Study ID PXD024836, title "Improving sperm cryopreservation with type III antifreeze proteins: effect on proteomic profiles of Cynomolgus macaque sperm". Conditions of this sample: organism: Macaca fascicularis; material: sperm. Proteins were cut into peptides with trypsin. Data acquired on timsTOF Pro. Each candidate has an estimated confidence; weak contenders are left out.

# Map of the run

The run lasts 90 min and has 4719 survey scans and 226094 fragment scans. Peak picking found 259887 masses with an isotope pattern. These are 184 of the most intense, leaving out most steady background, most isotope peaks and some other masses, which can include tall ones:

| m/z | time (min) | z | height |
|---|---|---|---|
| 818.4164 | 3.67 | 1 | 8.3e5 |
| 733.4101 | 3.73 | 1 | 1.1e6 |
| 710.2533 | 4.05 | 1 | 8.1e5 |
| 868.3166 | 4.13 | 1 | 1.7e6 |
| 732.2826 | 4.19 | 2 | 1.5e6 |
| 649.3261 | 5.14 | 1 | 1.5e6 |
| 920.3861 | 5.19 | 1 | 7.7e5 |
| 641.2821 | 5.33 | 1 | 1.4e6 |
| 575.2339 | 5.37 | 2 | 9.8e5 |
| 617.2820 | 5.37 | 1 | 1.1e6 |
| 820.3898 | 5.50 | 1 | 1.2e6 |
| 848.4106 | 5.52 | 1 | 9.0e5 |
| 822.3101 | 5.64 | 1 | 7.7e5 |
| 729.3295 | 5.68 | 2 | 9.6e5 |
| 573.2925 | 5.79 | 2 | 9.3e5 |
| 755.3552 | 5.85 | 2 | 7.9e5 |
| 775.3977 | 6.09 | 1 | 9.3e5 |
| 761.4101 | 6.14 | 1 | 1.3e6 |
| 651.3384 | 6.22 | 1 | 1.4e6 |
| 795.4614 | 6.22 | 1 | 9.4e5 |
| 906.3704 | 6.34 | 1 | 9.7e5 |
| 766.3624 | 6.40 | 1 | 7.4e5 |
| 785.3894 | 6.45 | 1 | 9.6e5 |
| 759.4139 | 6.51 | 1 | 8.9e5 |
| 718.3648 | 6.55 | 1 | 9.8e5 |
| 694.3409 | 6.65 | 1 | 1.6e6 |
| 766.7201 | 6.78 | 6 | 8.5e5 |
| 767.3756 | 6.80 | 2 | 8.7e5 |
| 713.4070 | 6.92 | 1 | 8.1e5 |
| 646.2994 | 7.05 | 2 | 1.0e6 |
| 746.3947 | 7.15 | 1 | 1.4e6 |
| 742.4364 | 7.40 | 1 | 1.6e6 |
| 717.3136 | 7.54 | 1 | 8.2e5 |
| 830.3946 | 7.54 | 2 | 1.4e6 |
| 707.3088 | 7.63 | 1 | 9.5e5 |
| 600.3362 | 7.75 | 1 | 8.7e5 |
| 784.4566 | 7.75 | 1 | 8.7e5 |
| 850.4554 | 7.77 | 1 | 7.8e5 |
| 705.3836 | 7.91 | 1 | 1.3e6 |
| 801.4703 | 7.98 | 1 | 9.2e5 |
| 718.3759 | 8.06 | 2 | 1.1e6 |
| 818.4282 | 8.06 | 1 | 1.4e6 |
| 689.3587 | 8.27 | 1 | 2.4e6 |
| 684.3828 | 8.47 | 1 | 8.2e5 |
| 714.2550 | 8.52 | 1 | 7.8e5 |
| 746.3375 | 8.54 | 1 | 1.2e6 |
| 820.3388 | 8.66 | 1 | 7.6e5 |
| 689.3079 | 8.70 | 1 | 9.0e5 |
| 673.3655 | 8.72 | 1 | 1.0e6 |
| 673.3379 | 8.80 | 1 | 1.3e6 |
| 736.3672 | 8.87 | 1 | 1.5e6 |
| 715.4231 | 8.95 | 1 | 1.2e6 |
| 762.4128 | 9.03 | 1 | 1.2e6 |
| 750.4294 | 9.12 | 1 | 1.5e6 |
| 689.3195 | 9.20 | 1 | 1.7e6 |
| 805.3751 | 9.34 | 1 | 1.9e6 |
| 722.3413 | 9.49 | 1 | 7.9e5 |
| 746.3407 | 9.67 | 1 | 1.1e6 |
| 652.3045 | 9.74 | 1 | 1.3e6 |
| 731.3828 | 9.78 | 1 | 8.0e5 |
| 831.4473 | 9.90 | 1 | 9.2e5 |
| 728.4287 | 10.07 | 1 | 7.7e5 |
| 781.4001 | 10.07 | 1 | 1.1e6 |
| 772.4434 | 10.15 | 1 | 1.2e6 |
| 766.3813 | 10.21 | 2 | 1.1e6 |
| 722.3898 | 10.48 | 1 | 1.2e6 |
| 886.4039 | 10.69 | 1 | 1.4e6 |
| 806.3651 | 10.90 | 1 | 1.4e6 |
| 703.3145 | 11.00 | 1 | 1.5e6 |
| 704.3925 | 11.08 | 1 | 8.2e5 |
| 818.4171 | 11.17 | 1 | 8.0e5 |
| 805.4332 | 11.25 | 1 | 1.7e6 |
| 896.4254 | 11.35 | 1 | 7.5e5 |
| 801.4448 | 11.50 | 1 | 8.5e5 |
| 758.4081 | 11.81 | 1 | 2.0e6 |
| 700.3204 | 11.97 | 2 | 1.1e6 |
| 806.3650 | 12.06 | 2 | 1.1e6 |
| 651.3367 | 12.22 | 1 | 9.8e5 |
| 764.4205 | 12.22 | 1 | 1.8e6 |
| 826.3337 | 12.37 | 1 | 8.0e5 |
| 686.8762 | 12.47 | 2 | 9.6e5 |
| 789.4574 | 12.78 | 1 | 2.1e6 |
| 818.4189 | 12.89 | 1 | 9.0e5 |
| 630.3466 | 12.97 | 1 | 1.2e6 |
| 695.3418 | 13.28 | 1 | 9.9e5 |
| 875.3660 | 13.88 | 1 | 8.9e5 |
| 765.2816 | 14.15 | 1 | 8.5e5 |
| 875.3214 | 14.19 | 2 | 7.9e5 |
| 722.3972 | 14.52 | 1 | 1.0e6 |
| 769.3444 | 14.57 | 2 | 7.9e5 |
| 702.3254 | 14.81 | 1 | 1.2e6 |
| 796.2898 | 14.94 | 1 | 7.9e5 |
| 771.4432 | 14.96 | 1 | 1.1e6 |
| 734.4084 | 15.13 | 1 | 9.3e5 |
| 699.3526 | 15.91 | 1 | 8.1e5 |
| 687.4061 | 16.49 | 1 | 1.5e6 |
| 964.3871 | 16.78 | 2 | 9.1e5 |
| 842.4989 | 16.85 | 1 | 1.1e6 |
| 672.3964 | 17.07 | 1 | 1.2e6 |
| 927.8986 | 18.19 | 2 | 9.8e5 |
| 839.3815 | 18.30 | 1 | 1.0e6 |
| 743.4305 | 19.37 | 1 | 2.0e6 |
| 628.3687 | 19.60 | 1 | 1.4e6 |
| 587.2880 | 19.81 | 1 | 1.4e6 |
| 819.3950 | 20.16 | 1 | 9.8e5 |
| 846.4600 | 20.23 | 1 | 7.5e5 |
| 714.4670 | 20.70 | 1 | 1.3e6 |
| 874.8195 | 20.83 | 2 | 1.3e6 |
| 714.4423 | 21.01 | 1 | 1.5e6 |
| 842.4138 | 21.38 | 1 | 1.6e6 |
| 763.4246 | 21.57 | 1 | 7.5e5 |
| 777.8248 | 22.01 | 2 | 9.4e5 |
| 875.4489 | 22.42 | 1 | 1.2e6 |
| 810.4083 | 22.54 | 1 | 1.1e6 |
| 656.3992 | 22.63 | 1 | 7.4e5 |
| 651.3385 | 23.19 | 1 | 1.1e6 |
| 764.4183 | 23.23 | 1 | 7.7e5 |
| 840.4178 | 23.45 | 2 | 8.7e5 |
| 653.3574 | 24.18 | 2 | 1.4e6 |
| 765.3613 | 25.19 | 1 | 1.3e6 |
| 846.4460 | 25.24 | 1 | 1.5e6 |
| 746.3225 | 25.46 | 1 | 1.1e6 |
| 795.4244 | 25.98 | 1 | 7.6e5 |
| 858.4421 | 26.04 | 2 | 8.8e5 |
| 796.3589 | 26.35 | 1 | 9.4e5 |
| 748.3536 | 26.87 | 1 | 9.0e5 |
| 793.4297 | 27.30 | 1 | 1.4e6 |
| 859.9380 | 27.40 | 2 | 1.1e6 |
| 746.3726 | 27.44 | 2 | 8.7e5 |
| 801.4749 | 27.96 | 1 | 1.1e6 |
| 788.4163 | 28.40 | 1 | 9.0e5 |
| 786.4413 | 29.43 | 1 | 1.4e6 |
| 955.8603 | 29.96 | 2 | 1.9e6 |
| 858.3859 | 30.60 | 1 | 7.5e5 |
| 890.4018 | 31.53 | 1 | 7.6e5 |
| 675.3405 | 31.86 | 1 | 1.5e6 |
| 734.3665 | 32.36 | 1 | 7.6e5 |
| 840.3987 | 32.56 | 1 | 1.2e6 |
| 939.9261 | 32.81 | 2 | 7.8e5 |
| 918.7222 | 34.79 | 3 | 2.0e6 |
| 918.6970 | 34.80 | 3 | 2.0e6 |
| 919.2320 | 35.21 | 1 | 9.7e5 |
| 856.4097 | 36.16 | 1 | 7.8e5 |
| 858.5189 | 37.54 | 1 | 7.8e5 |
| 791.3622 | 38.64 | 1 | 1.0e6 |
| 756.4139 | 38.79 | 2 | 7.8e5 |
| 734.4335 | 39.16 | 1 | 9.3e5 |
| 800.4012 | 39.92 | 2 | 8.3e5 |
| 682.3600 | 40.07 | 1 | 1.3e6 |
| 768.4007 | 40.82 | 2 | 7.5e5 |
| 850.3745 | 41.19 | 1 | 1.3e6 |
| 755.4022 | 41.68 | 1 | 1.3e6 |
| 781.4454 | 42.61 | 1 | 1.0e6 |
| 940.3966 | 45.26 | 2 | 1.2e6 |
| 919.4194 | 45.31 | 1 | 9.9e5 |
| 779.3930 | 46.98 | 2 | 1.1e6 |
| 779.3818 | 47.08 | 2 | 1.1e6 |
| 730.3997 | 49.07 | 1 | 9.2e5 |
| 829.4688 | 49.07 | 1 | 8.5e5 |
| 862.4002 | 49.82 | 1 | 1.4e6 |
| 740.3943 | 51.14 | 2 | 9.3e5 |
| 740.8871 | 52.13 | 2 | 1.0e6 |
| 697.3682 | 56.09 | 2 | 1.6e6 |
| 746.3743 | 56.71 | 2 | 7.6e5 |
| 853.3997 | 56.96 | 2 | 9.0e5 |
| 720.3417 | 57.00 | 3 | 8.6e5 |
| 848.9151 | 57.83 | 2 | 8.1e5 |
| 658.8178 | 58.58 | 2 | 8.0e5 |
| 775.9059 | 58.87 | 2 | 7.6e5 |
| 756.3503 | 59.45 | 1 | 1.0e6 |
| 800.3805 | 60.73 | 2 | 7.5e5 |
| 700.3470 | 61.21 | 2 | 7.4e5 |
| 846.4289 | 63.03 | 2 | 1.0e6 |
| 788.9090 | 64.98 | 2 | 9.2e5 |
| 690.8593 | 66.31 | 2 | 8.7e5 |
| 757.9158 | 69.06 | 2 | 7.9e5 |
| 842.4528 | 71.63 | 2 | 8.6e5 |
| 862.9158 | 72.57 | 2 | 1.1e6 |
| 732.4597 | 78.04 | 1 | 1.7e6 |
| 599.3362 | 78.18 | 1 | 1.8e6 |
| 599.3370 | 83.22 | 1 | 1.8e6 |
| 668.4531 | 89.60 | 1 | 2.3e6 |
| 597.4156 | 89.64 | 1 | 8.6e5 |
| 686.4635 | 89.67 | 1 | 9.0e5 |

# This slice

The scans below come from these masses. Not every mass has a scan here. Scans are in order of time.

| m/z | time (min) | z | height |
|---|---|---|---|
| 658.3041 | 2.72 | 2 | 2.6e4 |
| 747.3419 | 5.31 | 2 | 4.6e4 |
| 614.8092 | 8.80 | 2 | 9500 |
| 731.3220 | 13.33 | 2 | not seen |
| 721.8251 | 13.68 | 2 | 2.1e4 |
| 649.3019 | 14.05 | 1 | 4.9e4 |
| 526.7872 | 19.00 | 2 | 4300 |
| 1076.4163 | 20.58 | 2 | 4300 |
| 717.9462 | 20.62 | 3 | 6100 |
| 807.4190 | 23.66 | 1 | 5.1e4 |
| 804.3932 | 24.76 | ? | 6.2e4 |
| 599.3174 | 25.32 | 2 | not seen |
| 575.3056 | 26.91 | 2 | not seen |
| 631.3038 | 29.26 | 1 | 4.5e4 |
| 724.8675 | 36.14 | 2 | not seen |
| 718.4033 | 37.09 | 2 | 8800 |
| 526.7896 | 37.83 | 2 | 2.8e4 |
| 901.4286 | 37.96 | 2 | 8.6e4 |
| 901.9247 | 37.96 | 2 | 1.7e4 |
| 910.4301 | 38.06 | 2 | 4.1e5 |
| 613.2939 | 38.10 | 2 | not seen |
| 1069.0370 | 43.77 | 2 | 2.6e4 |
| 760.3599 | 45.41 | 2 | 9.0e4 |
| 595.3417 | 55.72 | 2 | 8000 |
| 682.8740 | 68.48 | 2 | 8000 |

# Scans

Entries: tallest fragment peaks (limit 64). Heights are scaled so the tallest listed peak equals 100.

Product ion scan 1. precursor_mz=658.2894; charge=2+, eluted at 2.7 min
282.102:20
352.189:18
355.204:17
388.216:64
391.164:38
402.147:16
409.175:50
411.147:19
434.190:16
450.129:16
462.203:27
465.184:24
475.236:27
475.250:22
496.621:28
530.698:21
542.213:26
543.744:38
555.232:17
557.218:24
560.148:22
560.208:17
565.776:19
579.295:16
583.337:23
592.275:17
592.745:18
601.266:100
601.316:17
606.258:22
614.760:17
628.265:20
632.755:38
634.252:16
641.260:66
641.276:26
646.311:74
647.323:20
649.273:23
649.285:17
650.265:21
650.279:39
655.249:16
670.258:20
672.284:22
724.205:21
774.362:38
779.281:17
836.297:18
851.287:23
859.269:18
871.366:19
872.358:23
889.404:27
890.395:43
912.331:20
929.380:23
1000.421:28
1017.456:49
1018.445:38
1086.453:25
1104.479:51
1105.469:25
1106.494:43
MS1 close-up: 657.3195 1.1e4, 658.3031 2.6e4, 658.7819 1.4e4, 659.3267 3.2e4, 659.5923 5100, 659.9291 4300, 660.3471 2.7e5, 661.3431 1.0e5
Shortlist:
1. NPSQDQGNSPSGK [0.99]
Fragment annotation: 388.216 is y4 | 475.250 is y5 | 646.311 is y7 | 774.362 is y8 | 889.404 is y9 | 1017.456 is y10 | 1104.479 is y11 | 601.266 is y12²⁺ | 542.213 is b5 | 872.358 is y9-NH3 | 1000.421 is y10-NH3 | 1086.453 is y11-H2O | 543.744 is y11-H2O²⁺ | 592.275 is y12-H2O²⁺ | 282.102 is b3-NH3 | 409.175 is b4-H2O | 649.285 is precursor-H2O²⁺

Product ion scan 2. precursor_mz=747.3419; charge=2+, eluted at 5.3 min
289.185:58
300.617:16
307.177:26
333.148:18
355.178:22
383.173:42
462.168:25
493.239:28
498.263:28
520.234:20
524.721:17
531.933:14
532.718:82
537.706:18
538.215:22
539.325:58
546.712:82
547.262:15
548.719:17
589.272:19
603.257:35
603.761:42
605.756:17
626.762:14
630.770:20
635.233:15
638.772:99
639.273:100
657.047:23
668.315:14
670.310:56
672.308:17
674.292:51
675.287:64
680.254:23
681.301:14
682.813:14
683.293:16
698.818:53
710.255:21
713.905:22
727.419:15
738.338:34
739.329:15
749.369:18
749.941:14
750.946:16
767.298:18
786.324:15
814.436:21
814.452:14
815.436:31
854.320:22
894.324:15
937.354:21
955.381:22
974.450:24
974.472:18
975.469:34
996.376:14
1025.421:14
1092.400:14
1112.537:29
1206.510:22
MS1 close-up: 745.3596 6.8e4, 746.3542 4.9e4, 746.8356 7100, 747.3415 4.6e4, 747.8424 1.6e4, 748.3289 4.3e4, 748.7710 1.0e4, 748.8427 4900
Shortlist:
1. PGPMHC[+57.0215]SSTHIAAK [0.99]
Fragment annotation: 289.185 is y3 | 539.325 is y5 | 727.419 is y7 | 814.436 is y8 | 974.472 is y9 | 670.310 is y12²⁺ | 698.818 is y13²⁺ | 383.173 is b4 | 520.234 is b5 | 680.254 is b6 | 767.298 is b7 | 854.320 is b8 | 955.381 is b9 | 546.712 is b10²⁺ | 603.257 is b11²⁺ | 638.772 is b12²⁺ | 674.292 is b13²⁺ | 547.262 is y10-H2O²⁺ | 937.354 is b9-H2O | 537.706 is b10-H2O²⁺ | 355.178 is a4 | 738.338 is precursor-H2O²⁺ | 603.761 is b11²⁺ isotope | 639.273 is b12²⁺ isotope

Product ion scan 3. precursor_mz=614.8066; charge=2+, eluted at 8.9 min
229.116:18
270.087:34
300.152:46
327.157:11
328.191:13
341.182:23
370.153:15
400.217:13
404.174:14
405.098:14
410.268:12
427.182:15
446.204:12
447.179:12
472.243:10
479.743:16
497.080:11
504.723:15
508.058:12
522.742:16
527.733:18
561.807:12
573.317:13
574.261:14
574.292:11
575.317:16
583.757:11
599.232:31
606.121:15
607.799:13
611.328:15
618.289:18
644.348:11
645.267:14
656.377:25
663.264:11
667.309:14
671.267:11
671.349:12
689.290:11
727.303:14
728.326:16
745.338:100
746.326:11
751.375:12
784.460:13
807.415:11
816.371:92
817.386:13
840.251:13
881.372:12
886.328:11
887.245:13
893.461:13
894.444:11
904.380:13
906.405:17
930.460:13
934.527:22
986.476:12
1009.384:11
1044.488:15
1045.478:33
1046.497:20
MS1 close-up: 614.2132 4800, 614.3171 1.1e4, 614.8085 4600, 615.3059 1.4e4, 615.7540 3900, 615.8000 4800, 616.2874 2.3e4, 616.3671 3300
Shortlist:
1. ALDLAGDTTSHK [0.90]
Fragment annotation: 472.243 is y4 | 745.338 is y7 | 816.371 is y8 | 1044.488 is y10 | 522.742 is y10²⁺ | 300.152 is b3

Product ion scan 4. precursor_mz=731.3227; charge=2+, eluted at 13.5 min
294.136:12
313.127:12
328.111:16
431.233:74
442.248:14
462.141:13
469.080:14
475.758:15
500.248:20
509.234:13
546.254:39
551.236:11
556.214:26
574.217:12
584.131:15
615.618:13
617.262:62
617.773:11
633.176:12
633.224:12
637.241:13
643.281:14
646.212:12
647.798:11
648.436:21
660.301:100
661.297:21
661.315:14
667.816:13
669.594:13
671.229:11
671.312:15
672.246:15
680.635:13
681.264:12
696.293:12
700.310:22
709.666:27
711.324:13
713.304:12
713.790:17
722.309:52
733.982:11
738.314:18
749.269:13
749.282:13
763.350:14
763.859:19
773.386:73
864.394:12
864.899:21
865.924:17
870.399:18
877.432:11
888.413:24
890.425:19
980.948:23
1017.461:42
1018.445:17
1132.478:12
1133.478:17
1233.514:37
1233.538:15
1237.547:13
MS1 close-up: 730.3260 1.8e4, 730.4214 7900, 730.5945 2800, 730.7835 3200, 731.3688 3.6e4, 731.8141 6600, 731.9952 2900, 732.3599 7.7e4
Shortlist:
1. EVTDEDLNN[+0.9840]HFK [0.95]
Fragment annotation: 431.233 is y3 | 546.254 is y4 | 660.301 is y5 | 773.386 is y6 | 888.413 is y7 | 1017.461 is y8 | 509.234 is y8²⁺ | 1132.478 is y9 | 1233.538 is y10 | 617.262 is y10²⁺ | 643.281 is y5-NH3 | 870.399 is y7-H2O | 556.214 is b5-H2O | 722.309 is precursor-H2O²⁺

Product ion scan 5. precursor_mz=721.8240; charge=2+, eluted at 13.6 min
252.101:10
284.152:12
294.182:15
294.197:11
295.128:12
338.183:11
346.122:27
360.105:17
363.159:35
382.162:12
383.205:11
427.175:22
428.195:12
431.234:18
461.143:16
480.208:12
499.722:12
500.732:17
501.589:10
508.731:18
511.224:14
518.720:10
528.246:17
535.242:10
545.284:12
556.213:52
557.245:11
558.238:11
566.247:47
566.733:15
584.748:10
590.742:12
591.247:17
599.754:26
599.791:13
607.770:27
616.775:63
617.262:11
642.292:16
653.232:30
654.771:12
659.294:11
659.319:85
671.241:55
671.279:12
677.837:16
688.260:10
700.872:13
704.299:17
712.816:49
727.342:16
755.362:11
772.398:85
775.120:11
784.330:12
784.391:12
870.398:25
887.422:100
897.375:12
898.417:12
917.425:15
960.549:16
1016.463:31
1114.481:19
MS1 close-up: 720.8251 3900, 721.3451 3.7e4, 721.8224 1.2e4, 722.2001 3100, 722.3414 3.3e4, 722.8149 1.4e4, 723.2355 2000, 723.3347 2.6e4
Shortlist:
1. [-18.0106]-EVTDEDLNNHFK [0.75]
Fragment annotation: 294.182 is y2 | 431.234 is y3 | 659.319 is y5 | 772.398 is y6 | 887.422 is y7 | 1016.463 is y8 | 508.731 is y8²⁺ | 566.247 is y9²⁺ | 616.775 is y10²⁺ | 427.175 is b4 | 556.213 is b5 | 671.241 is b6 | 784.330 is b7 | 528.246 is y4-NH3 | 642.292 is y5-NH3 | 755.362 is y6-NH3 | 870.398 is y7-NH3 | 499.722 is y8-H2O²⁺ | 557.245 is y9-H2O²⁺ | 607.770 is y10-H2O²⁺ | 653.232 is b6-H2O | 284.152 is a3 | 712.816 is precursor-H2O²⁺ | 346.122 is internal TDE | 461.143 is internal TDED

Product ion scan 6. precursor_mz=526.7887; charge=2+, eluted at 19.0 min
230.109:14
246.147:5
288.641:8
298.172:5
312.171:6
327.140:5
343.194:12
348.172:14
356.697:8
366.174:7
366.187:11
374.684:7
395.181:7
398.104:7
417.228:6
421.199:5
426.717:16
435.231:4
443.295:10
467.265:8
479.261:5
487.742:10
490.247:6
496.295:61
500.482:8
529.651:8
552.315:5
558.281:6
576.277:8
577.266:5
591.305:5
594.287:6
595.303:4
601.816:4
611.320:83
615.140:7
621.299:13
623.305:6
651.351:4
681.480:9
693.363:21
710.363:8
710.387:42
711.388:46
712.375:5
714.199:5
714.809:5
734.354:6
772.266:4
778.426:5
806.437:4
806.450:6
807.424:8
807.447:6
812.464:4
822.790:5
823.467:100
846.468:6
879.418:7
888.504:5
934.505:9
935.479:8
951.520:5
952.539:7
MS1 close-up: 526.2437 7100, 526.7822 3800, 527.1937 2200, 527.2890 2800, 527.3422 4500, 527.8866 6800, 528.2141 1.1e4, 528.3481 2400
Shortlist:
1. TQLVDLHAR [0.99]
Fragment annotation: 496.295 is y4 | 611.320 is y5 | 710.387 is y6 | 823.467 is y7 | 951.520 is y8 | 230.109 is b2 | 343.194 is b3 | 807.424 is b7 | 366.187 is y3-NH3 | 594.287 is y5-NH3 | 693.363 is y6-NH3 | 806.450 is y7-NH3 | 934.505 is y8-NH3 | 467.265 is y8-H2O²⁺ | 366.174 is internal DLH | 807.447 is y7-NH3 isotope

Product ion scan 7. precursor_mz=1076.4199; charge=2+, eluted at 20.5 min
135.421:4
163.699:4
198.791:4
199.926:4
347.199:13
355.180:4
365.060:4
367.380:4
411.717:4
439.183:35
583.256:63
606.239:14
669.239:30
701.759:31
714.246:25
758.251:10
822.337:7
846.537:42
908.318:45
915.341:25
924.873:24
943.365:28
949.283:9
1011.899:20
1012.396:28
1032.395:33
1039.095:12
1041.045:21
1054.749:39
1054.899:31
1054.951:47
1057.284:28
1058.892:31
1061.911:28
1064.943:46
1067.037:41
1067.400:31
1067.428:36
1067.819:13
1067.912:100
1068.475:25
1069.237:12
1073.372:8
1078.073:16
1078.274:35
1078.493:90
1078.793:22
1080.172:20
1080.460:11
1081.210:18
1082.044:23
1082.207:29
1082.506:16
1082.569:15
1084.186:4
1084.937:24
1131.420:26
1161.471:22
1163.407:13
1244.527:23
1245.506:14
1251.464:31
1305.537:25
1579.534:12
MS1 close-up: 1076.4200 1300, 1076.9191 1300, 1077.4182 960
Shortlist:
1. EHAEC[+57.0215]SHGLC[+57.0215]C[+57.0215]LDC[+57.0215]TFR [0.90]
Fragment annotation: 583.256 is y4 | 1131.420 is y8 | 1244.527 is y9 | 943.365 is y15²⁺ | 1011.899 is y16²⁺ | 714.246 is b6 | 908.318 is b8 | 1163.407 is b10-H2O | 1067.428 is precursor-H2O²⁺ | 1067.912 is precursor-NH3²⁺ | 1012.396 is y16²⁺ isotope

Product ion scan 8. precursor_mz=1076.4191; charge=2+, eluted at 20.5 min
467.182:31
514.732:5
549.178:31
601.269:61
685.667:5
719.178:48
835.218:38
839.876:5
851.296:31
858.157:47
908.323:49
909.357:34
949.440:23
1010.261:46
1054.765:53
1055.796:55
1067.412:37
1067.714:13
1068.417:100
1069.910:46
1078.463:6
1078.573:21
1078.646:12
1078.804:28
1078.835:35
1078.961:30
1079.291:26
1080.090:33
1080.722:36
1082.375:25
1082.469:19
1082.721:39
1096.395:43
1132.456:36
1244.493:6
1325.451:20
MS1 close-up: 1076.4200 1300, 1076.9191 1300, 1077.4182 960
Shortlist: unassigned

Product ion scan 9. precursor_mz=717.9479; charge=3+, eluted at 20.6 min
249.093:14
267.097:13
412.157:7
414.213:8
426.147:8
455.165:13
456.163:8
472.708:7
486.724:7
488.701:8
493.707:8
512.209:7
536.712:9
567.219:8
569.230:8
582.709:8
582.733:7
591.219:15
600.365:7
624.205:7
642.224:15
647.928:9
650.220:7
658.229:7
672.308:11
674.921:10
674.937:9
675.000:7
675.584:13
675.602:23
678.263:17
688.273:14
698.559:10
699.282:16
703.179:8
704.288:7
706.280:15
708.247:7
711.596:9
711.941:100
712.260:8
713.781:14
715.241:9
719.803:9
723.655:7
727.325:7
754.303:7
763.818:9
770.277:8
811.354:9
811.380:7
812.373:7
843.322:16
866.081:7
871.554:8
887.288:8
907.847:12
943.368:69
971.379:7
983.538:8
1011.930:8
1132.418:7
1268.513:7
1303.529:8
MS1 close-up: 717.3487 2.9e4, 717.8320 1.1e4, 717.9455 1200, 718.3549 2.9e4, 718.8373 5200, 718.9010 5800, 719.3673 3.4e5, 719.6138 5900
Shortlist:
1. EHAEC[+57.0215]SHGLC[+57.0215]C[+57.0215]LDC[+57.0215]TFR [0.90]
Fragment annotation: 811.380 is y6 | 971.379 is y7 | 719.803 is y11²⁺ | 843.322 is y13²⁺ | 907.847 is y14²⁺ | 943.368 is y15²⁺ | 674.937 is y16³⁺ | 426.147 is b7²⁺ | 591.219 is b10²⁺ | 754.303 is y12-H2O²⁺ | 249.093 is b2-H2O | 711.941 is precursor-H2O³⁺ | 712.260 is precursor-NH3³⁺

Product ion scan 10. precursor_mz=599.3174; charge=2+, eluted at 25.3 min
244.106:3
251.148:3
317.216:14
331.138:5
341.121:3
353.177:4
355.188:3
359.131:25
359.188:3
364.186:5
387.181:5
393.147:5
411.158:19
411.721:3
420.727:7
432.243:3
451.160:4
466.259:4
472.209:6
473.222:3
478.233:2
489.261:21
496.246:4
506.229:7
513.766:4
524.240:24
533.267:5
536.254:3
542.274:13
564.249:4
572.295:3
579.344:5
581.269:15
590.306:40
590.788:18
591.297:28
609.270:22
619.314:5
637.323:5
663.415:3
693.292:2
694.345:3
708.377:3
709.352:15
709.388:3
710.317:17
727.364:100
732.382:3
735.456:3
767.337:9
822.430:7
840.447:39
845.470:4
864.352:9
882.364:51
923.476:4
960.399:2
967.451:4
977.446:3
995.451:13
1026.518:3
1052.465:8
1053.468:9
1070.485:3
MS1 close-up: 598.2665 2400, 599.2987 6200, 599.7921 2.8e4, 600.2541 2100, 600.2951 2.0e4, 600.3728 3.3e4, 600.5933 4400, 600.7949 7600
Shortlist: no peptide assigned

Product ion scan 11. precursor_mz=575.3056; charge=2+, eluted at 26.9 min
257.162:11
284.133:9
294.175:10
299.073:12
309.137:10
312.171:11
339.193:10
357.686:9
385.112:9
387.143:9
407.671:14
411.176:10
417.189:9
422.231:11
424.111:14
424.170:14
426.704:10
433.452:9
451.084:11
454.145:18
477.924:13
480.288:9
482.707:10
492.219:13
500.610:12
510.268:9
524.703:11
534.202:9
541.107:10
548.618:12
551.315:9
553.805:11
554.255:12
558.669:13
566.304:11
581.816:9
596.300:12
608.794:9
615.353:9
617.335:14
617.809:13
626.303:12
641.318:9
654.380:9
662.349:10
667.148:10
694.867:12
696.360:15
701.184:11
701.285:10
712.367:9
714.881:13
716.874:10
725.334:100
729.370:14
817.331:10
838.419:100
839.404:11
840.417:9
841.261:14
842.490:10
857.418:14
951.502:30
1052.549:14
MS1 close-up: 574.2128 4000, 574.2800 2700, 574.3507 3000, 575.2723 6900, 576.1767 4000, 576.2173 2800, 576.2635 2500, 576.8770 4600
Shortlist:
1. PTIISESFQK [0.70]
Fragment annotation: 725.334 is y6 | 838.419 is y7 | 951.502 is y8 | 1052.549 is y9 | 257.162 is y2-H2O | 566.304 is precursor-H2O²⁺

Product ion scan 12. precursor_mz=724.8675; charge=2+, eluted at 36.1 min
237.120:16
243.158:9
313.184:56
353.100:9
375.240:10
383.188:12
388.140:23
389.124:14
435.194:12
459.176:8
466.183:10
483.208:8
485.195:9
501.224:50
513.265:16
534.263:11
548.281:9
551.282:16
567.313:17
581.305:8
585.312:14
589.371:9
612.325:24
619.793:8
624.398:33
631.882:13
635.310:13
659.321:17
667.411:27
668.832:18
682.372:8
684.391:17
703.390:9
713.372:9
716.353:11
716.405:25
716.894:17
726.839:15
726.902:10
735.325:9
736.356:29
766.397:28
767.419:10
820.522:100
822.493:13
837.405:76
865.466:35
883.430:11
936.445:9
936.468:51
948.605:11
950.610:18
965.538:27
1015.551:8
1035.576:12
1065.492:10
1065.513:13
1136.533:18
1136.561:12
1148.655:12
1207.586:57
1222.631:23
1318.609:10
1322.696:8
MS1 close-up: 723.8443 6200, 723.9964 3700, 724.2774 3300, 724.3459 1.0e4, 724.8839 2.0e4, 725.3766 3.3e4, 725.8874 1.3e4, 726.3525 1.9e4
Shortlist:
1. IQAAEVTTSLMQ[+0.9840]R [0.95]
Fragment annotation: 435.194 is y3 | 548.281 is y4 | 635.310 is y5 | 736.356 is y6 | 837.405 is y7 | 936.468 is y8 | 1065.513 is y9 | 1136.561 is y10 | 1207.586 is y11 | 313.184 is b3 | 513.265 is b5 | 612.325 is b6 | 713.372 is b7 | 1318.609 is y12-NH3 | 659.321 is y12-H2O²⁺ | 883.430 is b9-H2O | 716.353 is precursor-NH3²⁺

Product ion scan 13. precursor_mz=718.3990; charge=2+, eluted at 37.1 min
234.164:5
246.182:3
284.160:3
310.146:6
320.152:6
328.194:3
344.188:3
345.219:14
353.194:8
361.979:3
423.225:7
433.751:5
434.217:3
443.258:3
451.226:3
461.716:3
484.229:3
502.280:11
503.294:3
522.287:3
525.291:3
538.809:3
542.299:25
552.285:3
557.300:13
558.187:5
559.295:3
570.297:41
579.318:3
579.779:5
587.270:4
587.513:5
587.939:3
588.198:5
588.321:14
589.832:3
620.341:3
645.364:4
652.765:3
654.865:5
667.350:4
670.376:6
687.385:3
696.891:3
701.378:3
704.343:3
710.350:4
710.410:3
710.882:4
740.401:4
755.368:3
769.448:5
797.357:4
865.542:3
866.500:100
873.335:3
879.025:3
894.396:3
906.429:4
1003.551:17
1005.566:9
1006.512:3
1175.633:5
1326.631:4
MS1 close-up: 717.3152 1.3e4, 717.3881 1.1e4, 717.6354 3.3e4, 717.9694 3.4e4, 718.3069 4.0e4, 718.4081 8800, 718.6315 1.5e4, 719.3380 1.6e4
Shortlist:
1. FLTAHPVLPDVAR [0.99]
Fragment annotation: 345.219 is y3 | 557.300 is y5 | 670.376 is y6 | 769.448 is y7 | 866.500 is y8 | 433.751 is y8²⁺ | 1003.551 is y9 | 502.280 is y9²⁺ | 1175.633 is y11 | 588.321 is y11²⁺ | 570.297 is b5 | 667.350 is b6 | 328.194 is y3-NH3 | 579.318 is y11-H2O²⁺ | 344.188 is b3-H2O | 552.285 is b5-H2O | 542.299 is a5 | 310.146 is internal TAH | 522.287 is internal PVLPD

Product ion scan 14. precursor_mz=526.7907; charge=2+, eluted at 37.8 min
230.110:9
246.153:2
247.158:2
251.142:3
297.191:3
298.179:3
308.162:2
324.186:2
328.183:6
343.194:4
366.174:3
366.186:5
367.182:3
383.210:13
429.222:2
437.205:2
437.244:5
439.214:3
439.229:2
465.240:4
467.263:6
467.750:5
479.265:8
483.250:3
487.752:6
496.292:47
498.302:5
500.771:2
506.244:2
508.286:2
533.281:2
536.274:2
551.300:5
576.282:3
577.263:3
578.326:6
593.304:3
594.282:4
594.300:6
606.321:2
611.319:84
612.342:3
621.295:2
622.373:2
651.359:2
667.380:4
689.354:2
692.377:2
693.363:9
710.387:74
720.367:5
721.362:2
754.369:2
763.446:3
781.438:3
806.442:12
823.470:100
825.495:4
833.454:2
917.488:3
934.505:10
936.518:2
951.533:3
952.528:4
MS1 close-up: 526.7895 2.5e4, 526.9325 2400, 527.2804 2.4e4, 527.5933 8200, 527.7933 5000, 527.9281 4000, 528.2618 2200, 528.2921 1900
Same precursor as scan 6, but 19 min later. Recurring here: that scan's b2, b3, y4, y5, y6, y7 and y8.
Shortlist:
1. TQLVDLHAR [0.99]
Fragment annotation: 246.153 is y2 | 383.210 is y3 | 496.292 is y4 | 611.319 is y5 | 710.387 is y6 | 823.470 is y7 | 951.533 is y8 | 230.110 is b2 | 343.194 is b3 | 366.186 is y3-NH3 | 479.265 is y4-NH3 | 593.304 is y5-H2O | 692.377 is y6-H2O | 693.363 is y6-NH3 | 806.442 is y7-NH3 | 934.505 is y8-NH3 | 467.263 is y8-H2O²⁺ | 467.750 is y8-NH3²⁺ | 328.183 is internal LVD | 366.174 is internal DLH | 465.240 is internal VDLH | 952.528 is y8 isotope

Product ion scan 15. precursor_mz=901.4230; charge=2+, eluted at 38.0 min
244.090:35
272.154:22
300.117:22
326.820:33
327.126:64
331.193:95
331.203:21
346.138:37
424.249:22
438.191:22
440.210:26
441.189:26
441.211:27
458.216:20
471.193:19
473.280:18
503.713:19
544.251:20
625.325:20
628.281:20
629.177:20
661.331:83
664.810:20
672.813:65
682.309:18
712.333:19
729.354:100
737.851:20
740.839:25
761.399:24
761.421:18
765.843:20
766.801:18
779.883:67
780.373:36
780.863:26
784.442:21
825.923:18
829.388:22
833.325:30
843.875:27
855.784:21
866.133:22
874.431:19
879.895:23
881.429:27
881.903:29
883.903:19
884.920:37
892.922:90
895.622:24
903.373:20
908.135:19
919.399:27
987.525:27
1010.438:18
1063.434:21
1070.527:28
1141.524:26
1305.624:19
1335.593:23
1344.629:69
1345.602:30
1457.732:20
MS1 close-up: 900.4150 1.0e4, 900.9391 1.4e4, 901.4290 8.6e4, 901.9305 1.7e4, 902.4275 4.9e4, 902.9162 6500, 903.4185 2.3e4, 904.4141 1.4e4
Shortlist:
1. NETLGGT[-18.0106]C[+57.0215]LNVGC[+57.0215]IPSK [0.65]
Fragment annotation: 331.193 is y3 | 661.331 is y6 | 874.431 is y8 | 987.525 is y9 | 1344.629 is y13 | 672.813 is y13²⁺ | 1457.732 is y14 | 729.354 is y14²⁺ | 779.883 is y15²⁺ | 244.090 is b2 | 458.216 is b4 | 1141.524 is b11 | 327.126 is b3-H2O | 440.210 is b4-H2O | 441.189 is b4-NH3 | 892.922 is precursor-NH3²⁺

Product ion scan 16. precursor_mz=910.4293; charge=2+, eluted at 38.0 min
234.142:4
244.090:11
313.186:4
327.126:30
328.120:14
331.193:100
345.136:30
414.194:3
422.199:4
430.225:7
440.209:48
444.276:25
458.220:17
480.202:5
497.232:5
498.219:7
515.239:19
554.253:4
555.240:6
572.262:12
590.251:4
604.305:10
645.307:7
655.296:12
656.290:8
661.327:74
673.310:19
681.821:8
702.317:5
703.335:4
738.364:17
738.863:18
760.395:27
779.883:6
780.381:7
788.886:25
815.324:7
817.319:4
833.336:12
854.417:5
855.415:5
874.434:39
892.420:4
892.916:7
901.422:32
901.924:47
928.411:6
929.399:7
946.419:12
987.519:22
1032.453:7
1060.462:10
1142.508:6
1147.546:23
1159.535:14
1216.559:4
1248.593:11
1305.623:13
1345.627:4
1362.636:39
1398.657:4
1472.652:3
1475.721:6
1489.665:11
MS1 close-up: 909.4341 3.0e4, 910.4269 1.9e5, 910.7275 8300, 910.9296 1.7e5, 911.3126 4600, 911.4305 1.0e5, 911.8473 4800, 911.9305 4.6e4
Shortlist:
1. NETLGGTC[+57.0215]LNVGC[+57.0215]IPSK [0.99]
Fragment annotation: 234.142 is y2 | 331.193 is y3 | 444.276 is y4 | 604.305 is y5 | 661.327 is y6 | 760.395 is y7 | 874.434 is y8 | 987.519 is y9 | 1147.546 is y10 | 1248.593 is y11 | 1305.623 is y12 | 1362.636 is y13 | 681.821 is y13²⁺ | 1475.721 is y14 | 738.364 is y14²⁺ | 788.886 is y15²⁺ | 244.090 is b2 | 345.136 is b3 | 458.220 is b4 | 515.239 is b5 | 572.262 is b6 | 673.310 is b7 | 833.336 is b8 | 946.419 is b9 | 1060.462 is b10 | 1159.535 is b11 | 1216.559 is b12 | 1489.665 is b14 | 313.186 is y3-H2O | 779.883 is y15-H2O²⁺ | 327.126 is b3-H2O | 440.209 is b4-H2O | 497.232 is b5-H2O | 498.219 is b5-NH3 | 554.253 is b6-H2O | 555.240 is b6-NH3 | 655.296 is b7-H2O | 815.324 is b8-H2O | 928.411 is b9-H2O | 929.399 is b9-NH3 | 1142.508 is b11-NH3 | 430.225 is a4 | 901.422 is precursor-H2O²⁺ | 738.863 is y14²⁺ isotope | 780.381 is y15-H2O²⁺ isotope | 901.924 is precursor-H2O²⁺ isotope

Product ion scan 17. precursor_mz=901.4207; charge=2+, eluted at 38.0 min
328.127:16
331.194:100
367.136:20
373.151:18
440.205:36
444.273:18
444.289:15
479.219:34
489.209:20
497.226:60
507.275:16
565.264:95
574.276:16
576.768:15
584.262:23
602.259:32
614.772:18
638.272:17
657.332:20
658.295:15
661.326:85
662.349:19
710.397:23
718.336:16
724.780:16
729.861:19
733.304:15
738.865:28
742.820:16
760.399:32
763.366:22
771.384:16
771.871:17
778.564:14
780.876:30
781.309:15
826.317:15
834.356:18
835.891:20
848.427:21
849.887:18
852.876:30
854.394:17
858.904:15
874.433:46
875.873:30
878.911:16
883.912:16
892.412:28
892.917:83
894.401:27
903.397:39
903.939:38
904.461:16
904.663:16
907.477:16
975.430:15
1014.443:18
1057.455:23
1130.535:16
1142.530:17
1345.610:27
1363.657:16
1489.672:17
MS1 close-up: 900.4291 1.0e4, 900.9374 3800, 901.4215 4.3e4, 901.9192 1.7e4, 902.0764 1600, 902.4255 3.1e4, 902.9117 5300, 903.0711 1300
Shortlist:
1. NET[-18.0106]LGGTC[+57.0215]LNVGC[+57.0215]IPSK [0.25]
2. NE[-18.0106]TLGGTC[+57.0215]LNVGC[+57.0215]IPSK [0.15]
These differ only in where the modification sits.
Fragment annotation for the leading candidate: 331.194 is y3 | 444.273 is y4 | 661.326 is y6 | 760.399 is y7 | 874.433 is y8 | 574.276 is y10²⁺ | 440.205 is b4 | 497.226 is b5 | 1345.610 is y13-NH3 | 835.891 is y16-NH3²⁺ | 479.219 is b5-H2O | 638.272 is b7-NH3 | 892.412 is precursor-H2O²⁺ | 892.917 is precursor-NH3²⁺ | 489.209 is internal TC[+57.0215]LN

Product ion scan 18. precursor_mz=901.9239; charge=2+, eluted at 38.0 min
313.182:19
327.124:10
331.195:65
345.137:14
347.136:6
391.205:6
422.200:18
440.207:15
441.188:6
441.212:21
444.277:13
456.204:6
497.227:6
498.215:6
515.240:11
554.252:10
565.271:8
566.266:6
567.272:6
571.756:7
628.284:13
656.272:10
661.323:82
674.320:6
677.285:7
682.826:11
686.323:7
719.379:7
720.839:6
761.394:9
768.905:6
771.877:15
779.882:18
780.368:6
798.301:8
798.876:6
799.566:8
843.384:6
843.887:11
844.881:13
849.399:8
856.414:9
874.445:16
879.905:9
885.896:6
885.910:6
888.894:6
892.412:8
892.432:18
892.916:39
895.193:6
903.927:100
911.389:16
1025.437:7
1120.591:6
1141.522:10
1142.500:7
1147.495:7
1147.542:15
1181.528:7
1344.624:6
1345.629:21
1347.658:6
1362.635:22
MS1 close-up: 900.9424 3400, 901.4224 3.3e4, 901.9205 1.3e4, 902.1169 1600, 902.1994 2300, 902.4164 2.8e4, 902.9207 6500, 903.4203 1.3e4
Shortlist: none found

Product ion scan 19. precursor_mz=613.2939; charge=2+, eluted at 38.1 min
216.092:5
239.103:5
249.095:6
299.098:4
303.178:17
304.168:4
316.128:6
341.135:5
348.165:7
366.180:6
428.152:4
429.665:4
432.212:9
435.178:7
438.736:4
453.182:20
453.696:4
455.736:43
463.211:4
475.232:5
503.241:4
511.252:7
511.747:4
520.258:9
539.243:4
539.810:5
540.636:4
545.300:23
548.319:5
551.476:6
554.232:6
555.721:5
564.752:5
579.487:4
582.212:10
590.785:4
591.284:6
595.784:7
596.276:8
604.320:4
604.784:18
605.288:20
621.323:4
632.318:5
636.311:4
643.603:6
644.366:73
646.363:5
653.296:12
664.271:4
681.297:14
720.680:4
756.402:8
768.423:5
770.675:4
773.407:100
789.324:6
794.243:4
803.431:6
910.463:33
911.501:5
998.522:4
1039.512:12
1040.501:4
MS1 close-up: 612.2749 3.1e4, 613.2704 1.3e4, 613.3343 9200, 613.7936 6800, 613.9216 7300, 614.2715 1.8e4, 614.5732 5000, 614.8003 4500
Shortlist:
1. WEHEVLEQR [0.99]
Fragment annotation: 303.178 is y2 | 432.212 is y3 | 545.300 is y4 | 644.366 is y5 | 773.407 is y6 | 910.463 is y7 | 455.736 is y7²⁺ | 1039.512 is y8 | 520.258 is y8²⁺ | 316.128 is b2 | 453.182 is b3 | 681.297 is b5 | 511.252 is y8-H2O²⁺ | 511.747 is y8-NH3²⁺ | 435.178 is b3-H2O | 653.296 is a5 | 604.784 is precursor-NH3²⁺ | 605.288 is precursor-NH3²⁺ isotope

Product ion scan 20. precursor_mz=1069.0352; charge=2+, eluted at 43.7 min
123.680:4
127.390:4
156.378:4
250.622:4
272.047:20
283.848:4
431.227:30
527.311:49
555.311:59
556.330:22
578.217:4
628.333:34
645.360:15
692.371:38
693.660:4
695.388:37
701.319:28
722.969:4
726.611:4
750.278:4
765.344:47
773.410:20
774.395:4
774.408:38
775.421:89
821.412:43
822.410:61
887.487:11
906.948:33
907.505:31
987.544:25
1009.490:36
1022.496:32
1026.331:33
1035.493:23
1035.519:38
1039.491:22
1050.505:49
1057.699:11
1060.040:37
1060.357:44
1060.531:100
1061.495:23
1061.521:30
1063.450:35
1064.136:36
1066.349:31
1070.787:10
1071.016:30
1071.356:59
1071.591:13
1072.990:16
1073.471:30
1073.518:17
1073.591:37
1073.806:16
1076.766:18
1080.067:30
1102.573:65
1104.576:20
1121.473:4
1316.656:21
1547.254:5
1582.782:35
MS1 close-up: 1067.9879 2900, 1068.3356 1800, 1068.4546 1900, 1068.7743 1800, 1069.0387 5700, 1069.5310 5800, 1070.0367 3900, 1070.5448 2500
Shortlist:
1. LVNEVHEVDDTIQTLQQR [0.90]
Fragment annotation: 431.227 is y3 | 645.360 is y5 | 773.410 is y6 | 987.544 is y8 | 1102.573 is y9 | 1316.656 is y11 | 1582.782 is y13 | 555.311 is b5 | 692.371 is b6 | 821.412 is b7 | 1035.519 is b9 | 628.333 is y5-NH3 | 1060.040 is precursor-H2O²⁺ | 1060.531 is precursor-NH3²⁺

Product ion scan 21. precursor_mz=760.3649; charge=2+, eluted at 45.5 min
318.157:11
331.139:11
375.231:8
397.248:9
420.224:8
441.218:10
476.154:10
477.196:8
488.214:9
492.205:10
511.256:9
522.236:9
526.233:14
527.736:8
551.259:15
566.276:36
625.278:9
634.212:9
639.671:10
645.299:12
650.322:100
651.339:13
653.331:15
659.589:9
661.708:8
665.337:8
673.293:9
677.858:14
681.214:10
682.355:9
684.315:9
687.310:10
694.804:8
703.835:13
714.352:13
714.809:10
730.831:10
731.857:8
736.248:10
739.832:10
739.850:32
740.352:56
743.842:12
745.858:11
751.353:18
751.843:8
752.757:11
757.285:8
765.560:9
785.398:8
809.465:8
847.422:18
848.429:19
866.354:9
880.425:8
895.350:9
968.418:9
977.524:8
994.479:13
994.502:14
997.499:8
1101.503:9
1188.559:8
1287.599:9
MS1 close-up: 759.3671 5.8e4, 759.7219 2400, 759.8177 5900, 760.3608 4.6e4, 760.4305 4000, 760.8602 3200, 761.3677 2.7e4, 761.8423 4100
Shortlist:
1. GYPAHFGQLEC[+57.0215]LK [0.99]
Fragment annotation: 420.224 is y3 | 847.422 is y7 | 994.502 is y8 | 566.276 is y9²⁺ | 650.322 is y11²⁺ | 731.857 is y12²⁺ | 526.233 is b5 | 673.293 is b6 | 687.310 is b12²⁺ | 751.353 is precursor-H2O²⁺ | 751.843 is precursor-NH3²⁺ | 848.429 is y7 isotope

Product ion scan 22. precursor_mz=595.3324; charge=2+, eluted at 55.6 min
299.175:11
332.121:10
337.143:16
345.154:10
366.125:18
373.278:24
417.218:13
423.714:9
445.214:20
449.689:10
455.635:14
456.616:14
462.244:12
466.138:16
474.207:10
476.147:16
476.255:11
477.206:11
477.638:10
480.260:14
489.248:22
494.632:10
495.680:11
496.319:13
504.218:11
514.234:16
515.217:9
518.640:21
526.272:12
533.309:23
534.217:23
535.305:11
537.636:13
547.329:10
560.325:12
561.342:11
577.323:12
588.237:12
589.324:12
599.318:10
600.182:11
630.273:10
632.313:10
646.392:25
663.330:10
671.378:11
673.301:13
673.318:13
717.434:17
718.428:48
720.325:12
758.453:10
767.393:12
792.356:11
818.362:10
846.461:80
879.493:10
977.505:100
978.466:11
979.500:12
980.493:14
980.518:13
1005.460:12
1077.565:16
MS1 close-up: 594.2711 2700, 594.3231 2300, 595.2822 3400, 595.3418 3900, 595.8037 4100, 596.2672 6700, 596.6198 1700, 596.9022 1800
Shortlist:
1. LVMEAIC[+57.0215]ILK [0.99]
Fragment annotation: 373.278 is y3 | 533.309 is y4 | 646.392 is y5 | 717.434 is y6 | 846.461 is y7 | 977.505 is y8 | 480.260 is y8-H2O²⁺ | 526.272 is b5-H2O | 345.154 is internal AIC[+57.0215]

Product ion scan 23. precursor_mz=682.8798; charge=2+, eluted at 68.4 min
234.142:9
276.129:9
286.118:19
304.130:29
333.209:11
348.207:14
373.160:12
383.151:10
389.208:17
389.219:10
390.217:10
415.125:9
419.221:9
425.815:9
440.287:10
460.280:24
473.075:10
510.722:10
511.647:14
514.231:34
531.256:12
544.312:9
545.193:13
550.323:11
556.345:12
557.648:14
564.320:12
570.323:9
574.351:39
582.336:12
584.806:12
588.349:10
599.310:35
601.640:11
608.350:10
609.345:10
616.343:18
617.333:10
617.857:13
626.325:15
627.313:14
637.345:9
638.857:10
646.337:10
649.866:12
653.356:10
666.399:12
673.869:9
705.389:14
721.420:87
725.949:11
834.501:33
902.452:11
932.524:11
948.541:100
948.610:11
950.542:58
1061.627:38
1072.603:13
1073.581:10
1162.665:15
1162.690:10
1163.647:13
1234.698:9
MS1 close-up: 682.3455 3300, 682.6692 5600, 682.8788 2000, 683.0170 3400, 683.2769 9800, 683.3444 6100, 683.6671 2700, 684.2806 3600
Shortlist:
1. MATLNLFQIVSK [0.99]
Fragment annotation: 234.142 is y2 | 333.209 is y3 | 574.351 is y5 | 721.420 is y6 | 834.501 is y7 | 948.541 is y8 | 1061.627 is y9 | 1162.690 is y10 | 304.130 is b3 | 531.256 is b5 | 556.345 is y5-H2O | 608.350 is y11-H2O²⁺ | 286.118 is b3-H2O | 514.231 is b5-NH3 | 626.325 is b6-H2O | 627.313 is b6-NH3 | 673.869 is precursor-H2O²⁺ | 276.129 is internal FQ

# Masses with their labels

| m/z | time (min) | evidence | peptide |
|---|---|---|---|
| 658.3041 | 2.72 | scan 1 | NPSQDQGNSPSGK |
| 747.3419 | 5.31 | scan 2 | PGPMHC[+57.0215]SSTHIAAK |
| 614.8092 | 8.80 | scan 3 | ALDLAGDTTSHK |
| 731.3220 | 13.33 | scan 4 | EVTDEDLNN[+0.9840]HFK |
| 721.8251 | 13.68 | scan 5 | [-18.0106]-EVTDEDLNNHFK (uncertain) |
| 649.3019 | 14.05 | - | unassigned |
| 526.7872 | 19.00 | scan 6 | TQLVDLHAR |
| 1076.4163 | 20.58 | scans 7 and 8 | EHAEC[+57.0215]SHGLC[+57.0215]C[+57.0215]LDC[+57.0215]TFR |
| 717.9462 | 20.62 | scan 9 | EHAEC[+57.0215]SHGLC[+57.0215]C[+57.0215]LDC[+57.0215]TFR |
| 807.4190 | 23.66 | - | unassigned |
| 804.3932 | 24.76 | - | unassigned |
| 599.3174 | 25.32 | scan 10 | unassigned |
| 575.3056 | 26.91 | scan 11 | PTIISESFQK (uncertain) |
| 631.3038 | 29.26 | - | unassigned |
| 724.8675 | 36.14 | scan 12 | IQAAEVTTSLMQ[+0.9840]R |
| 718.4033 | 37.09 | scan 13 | FLTAHPVLPDVAR |
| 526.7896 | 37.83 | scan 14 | TQLVDLHAR |
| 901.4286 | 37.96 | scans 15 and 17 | NETLGGT[-18.0106]C[+57.0215]LNVGC[+57.0215]IPSK (uncertain) |
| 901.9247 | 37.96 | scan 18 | unassigned |
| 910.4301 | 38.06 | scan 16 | NETLGGTC[+57.0215]LNVGC[+57.0215]IPSK |
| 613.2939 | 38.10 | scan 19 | WEHEVLEQR |
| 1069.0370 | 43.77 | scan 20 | LVNEVHEVDDTIQTLQQR |
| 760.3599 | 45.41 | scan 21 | GYPAHFGQLEC[+57.0215]LK |
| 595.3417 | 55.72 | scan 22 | LVMEAIC[+57.0215]ILK |
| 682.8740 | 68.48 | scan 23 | MATLNLFQIVSK |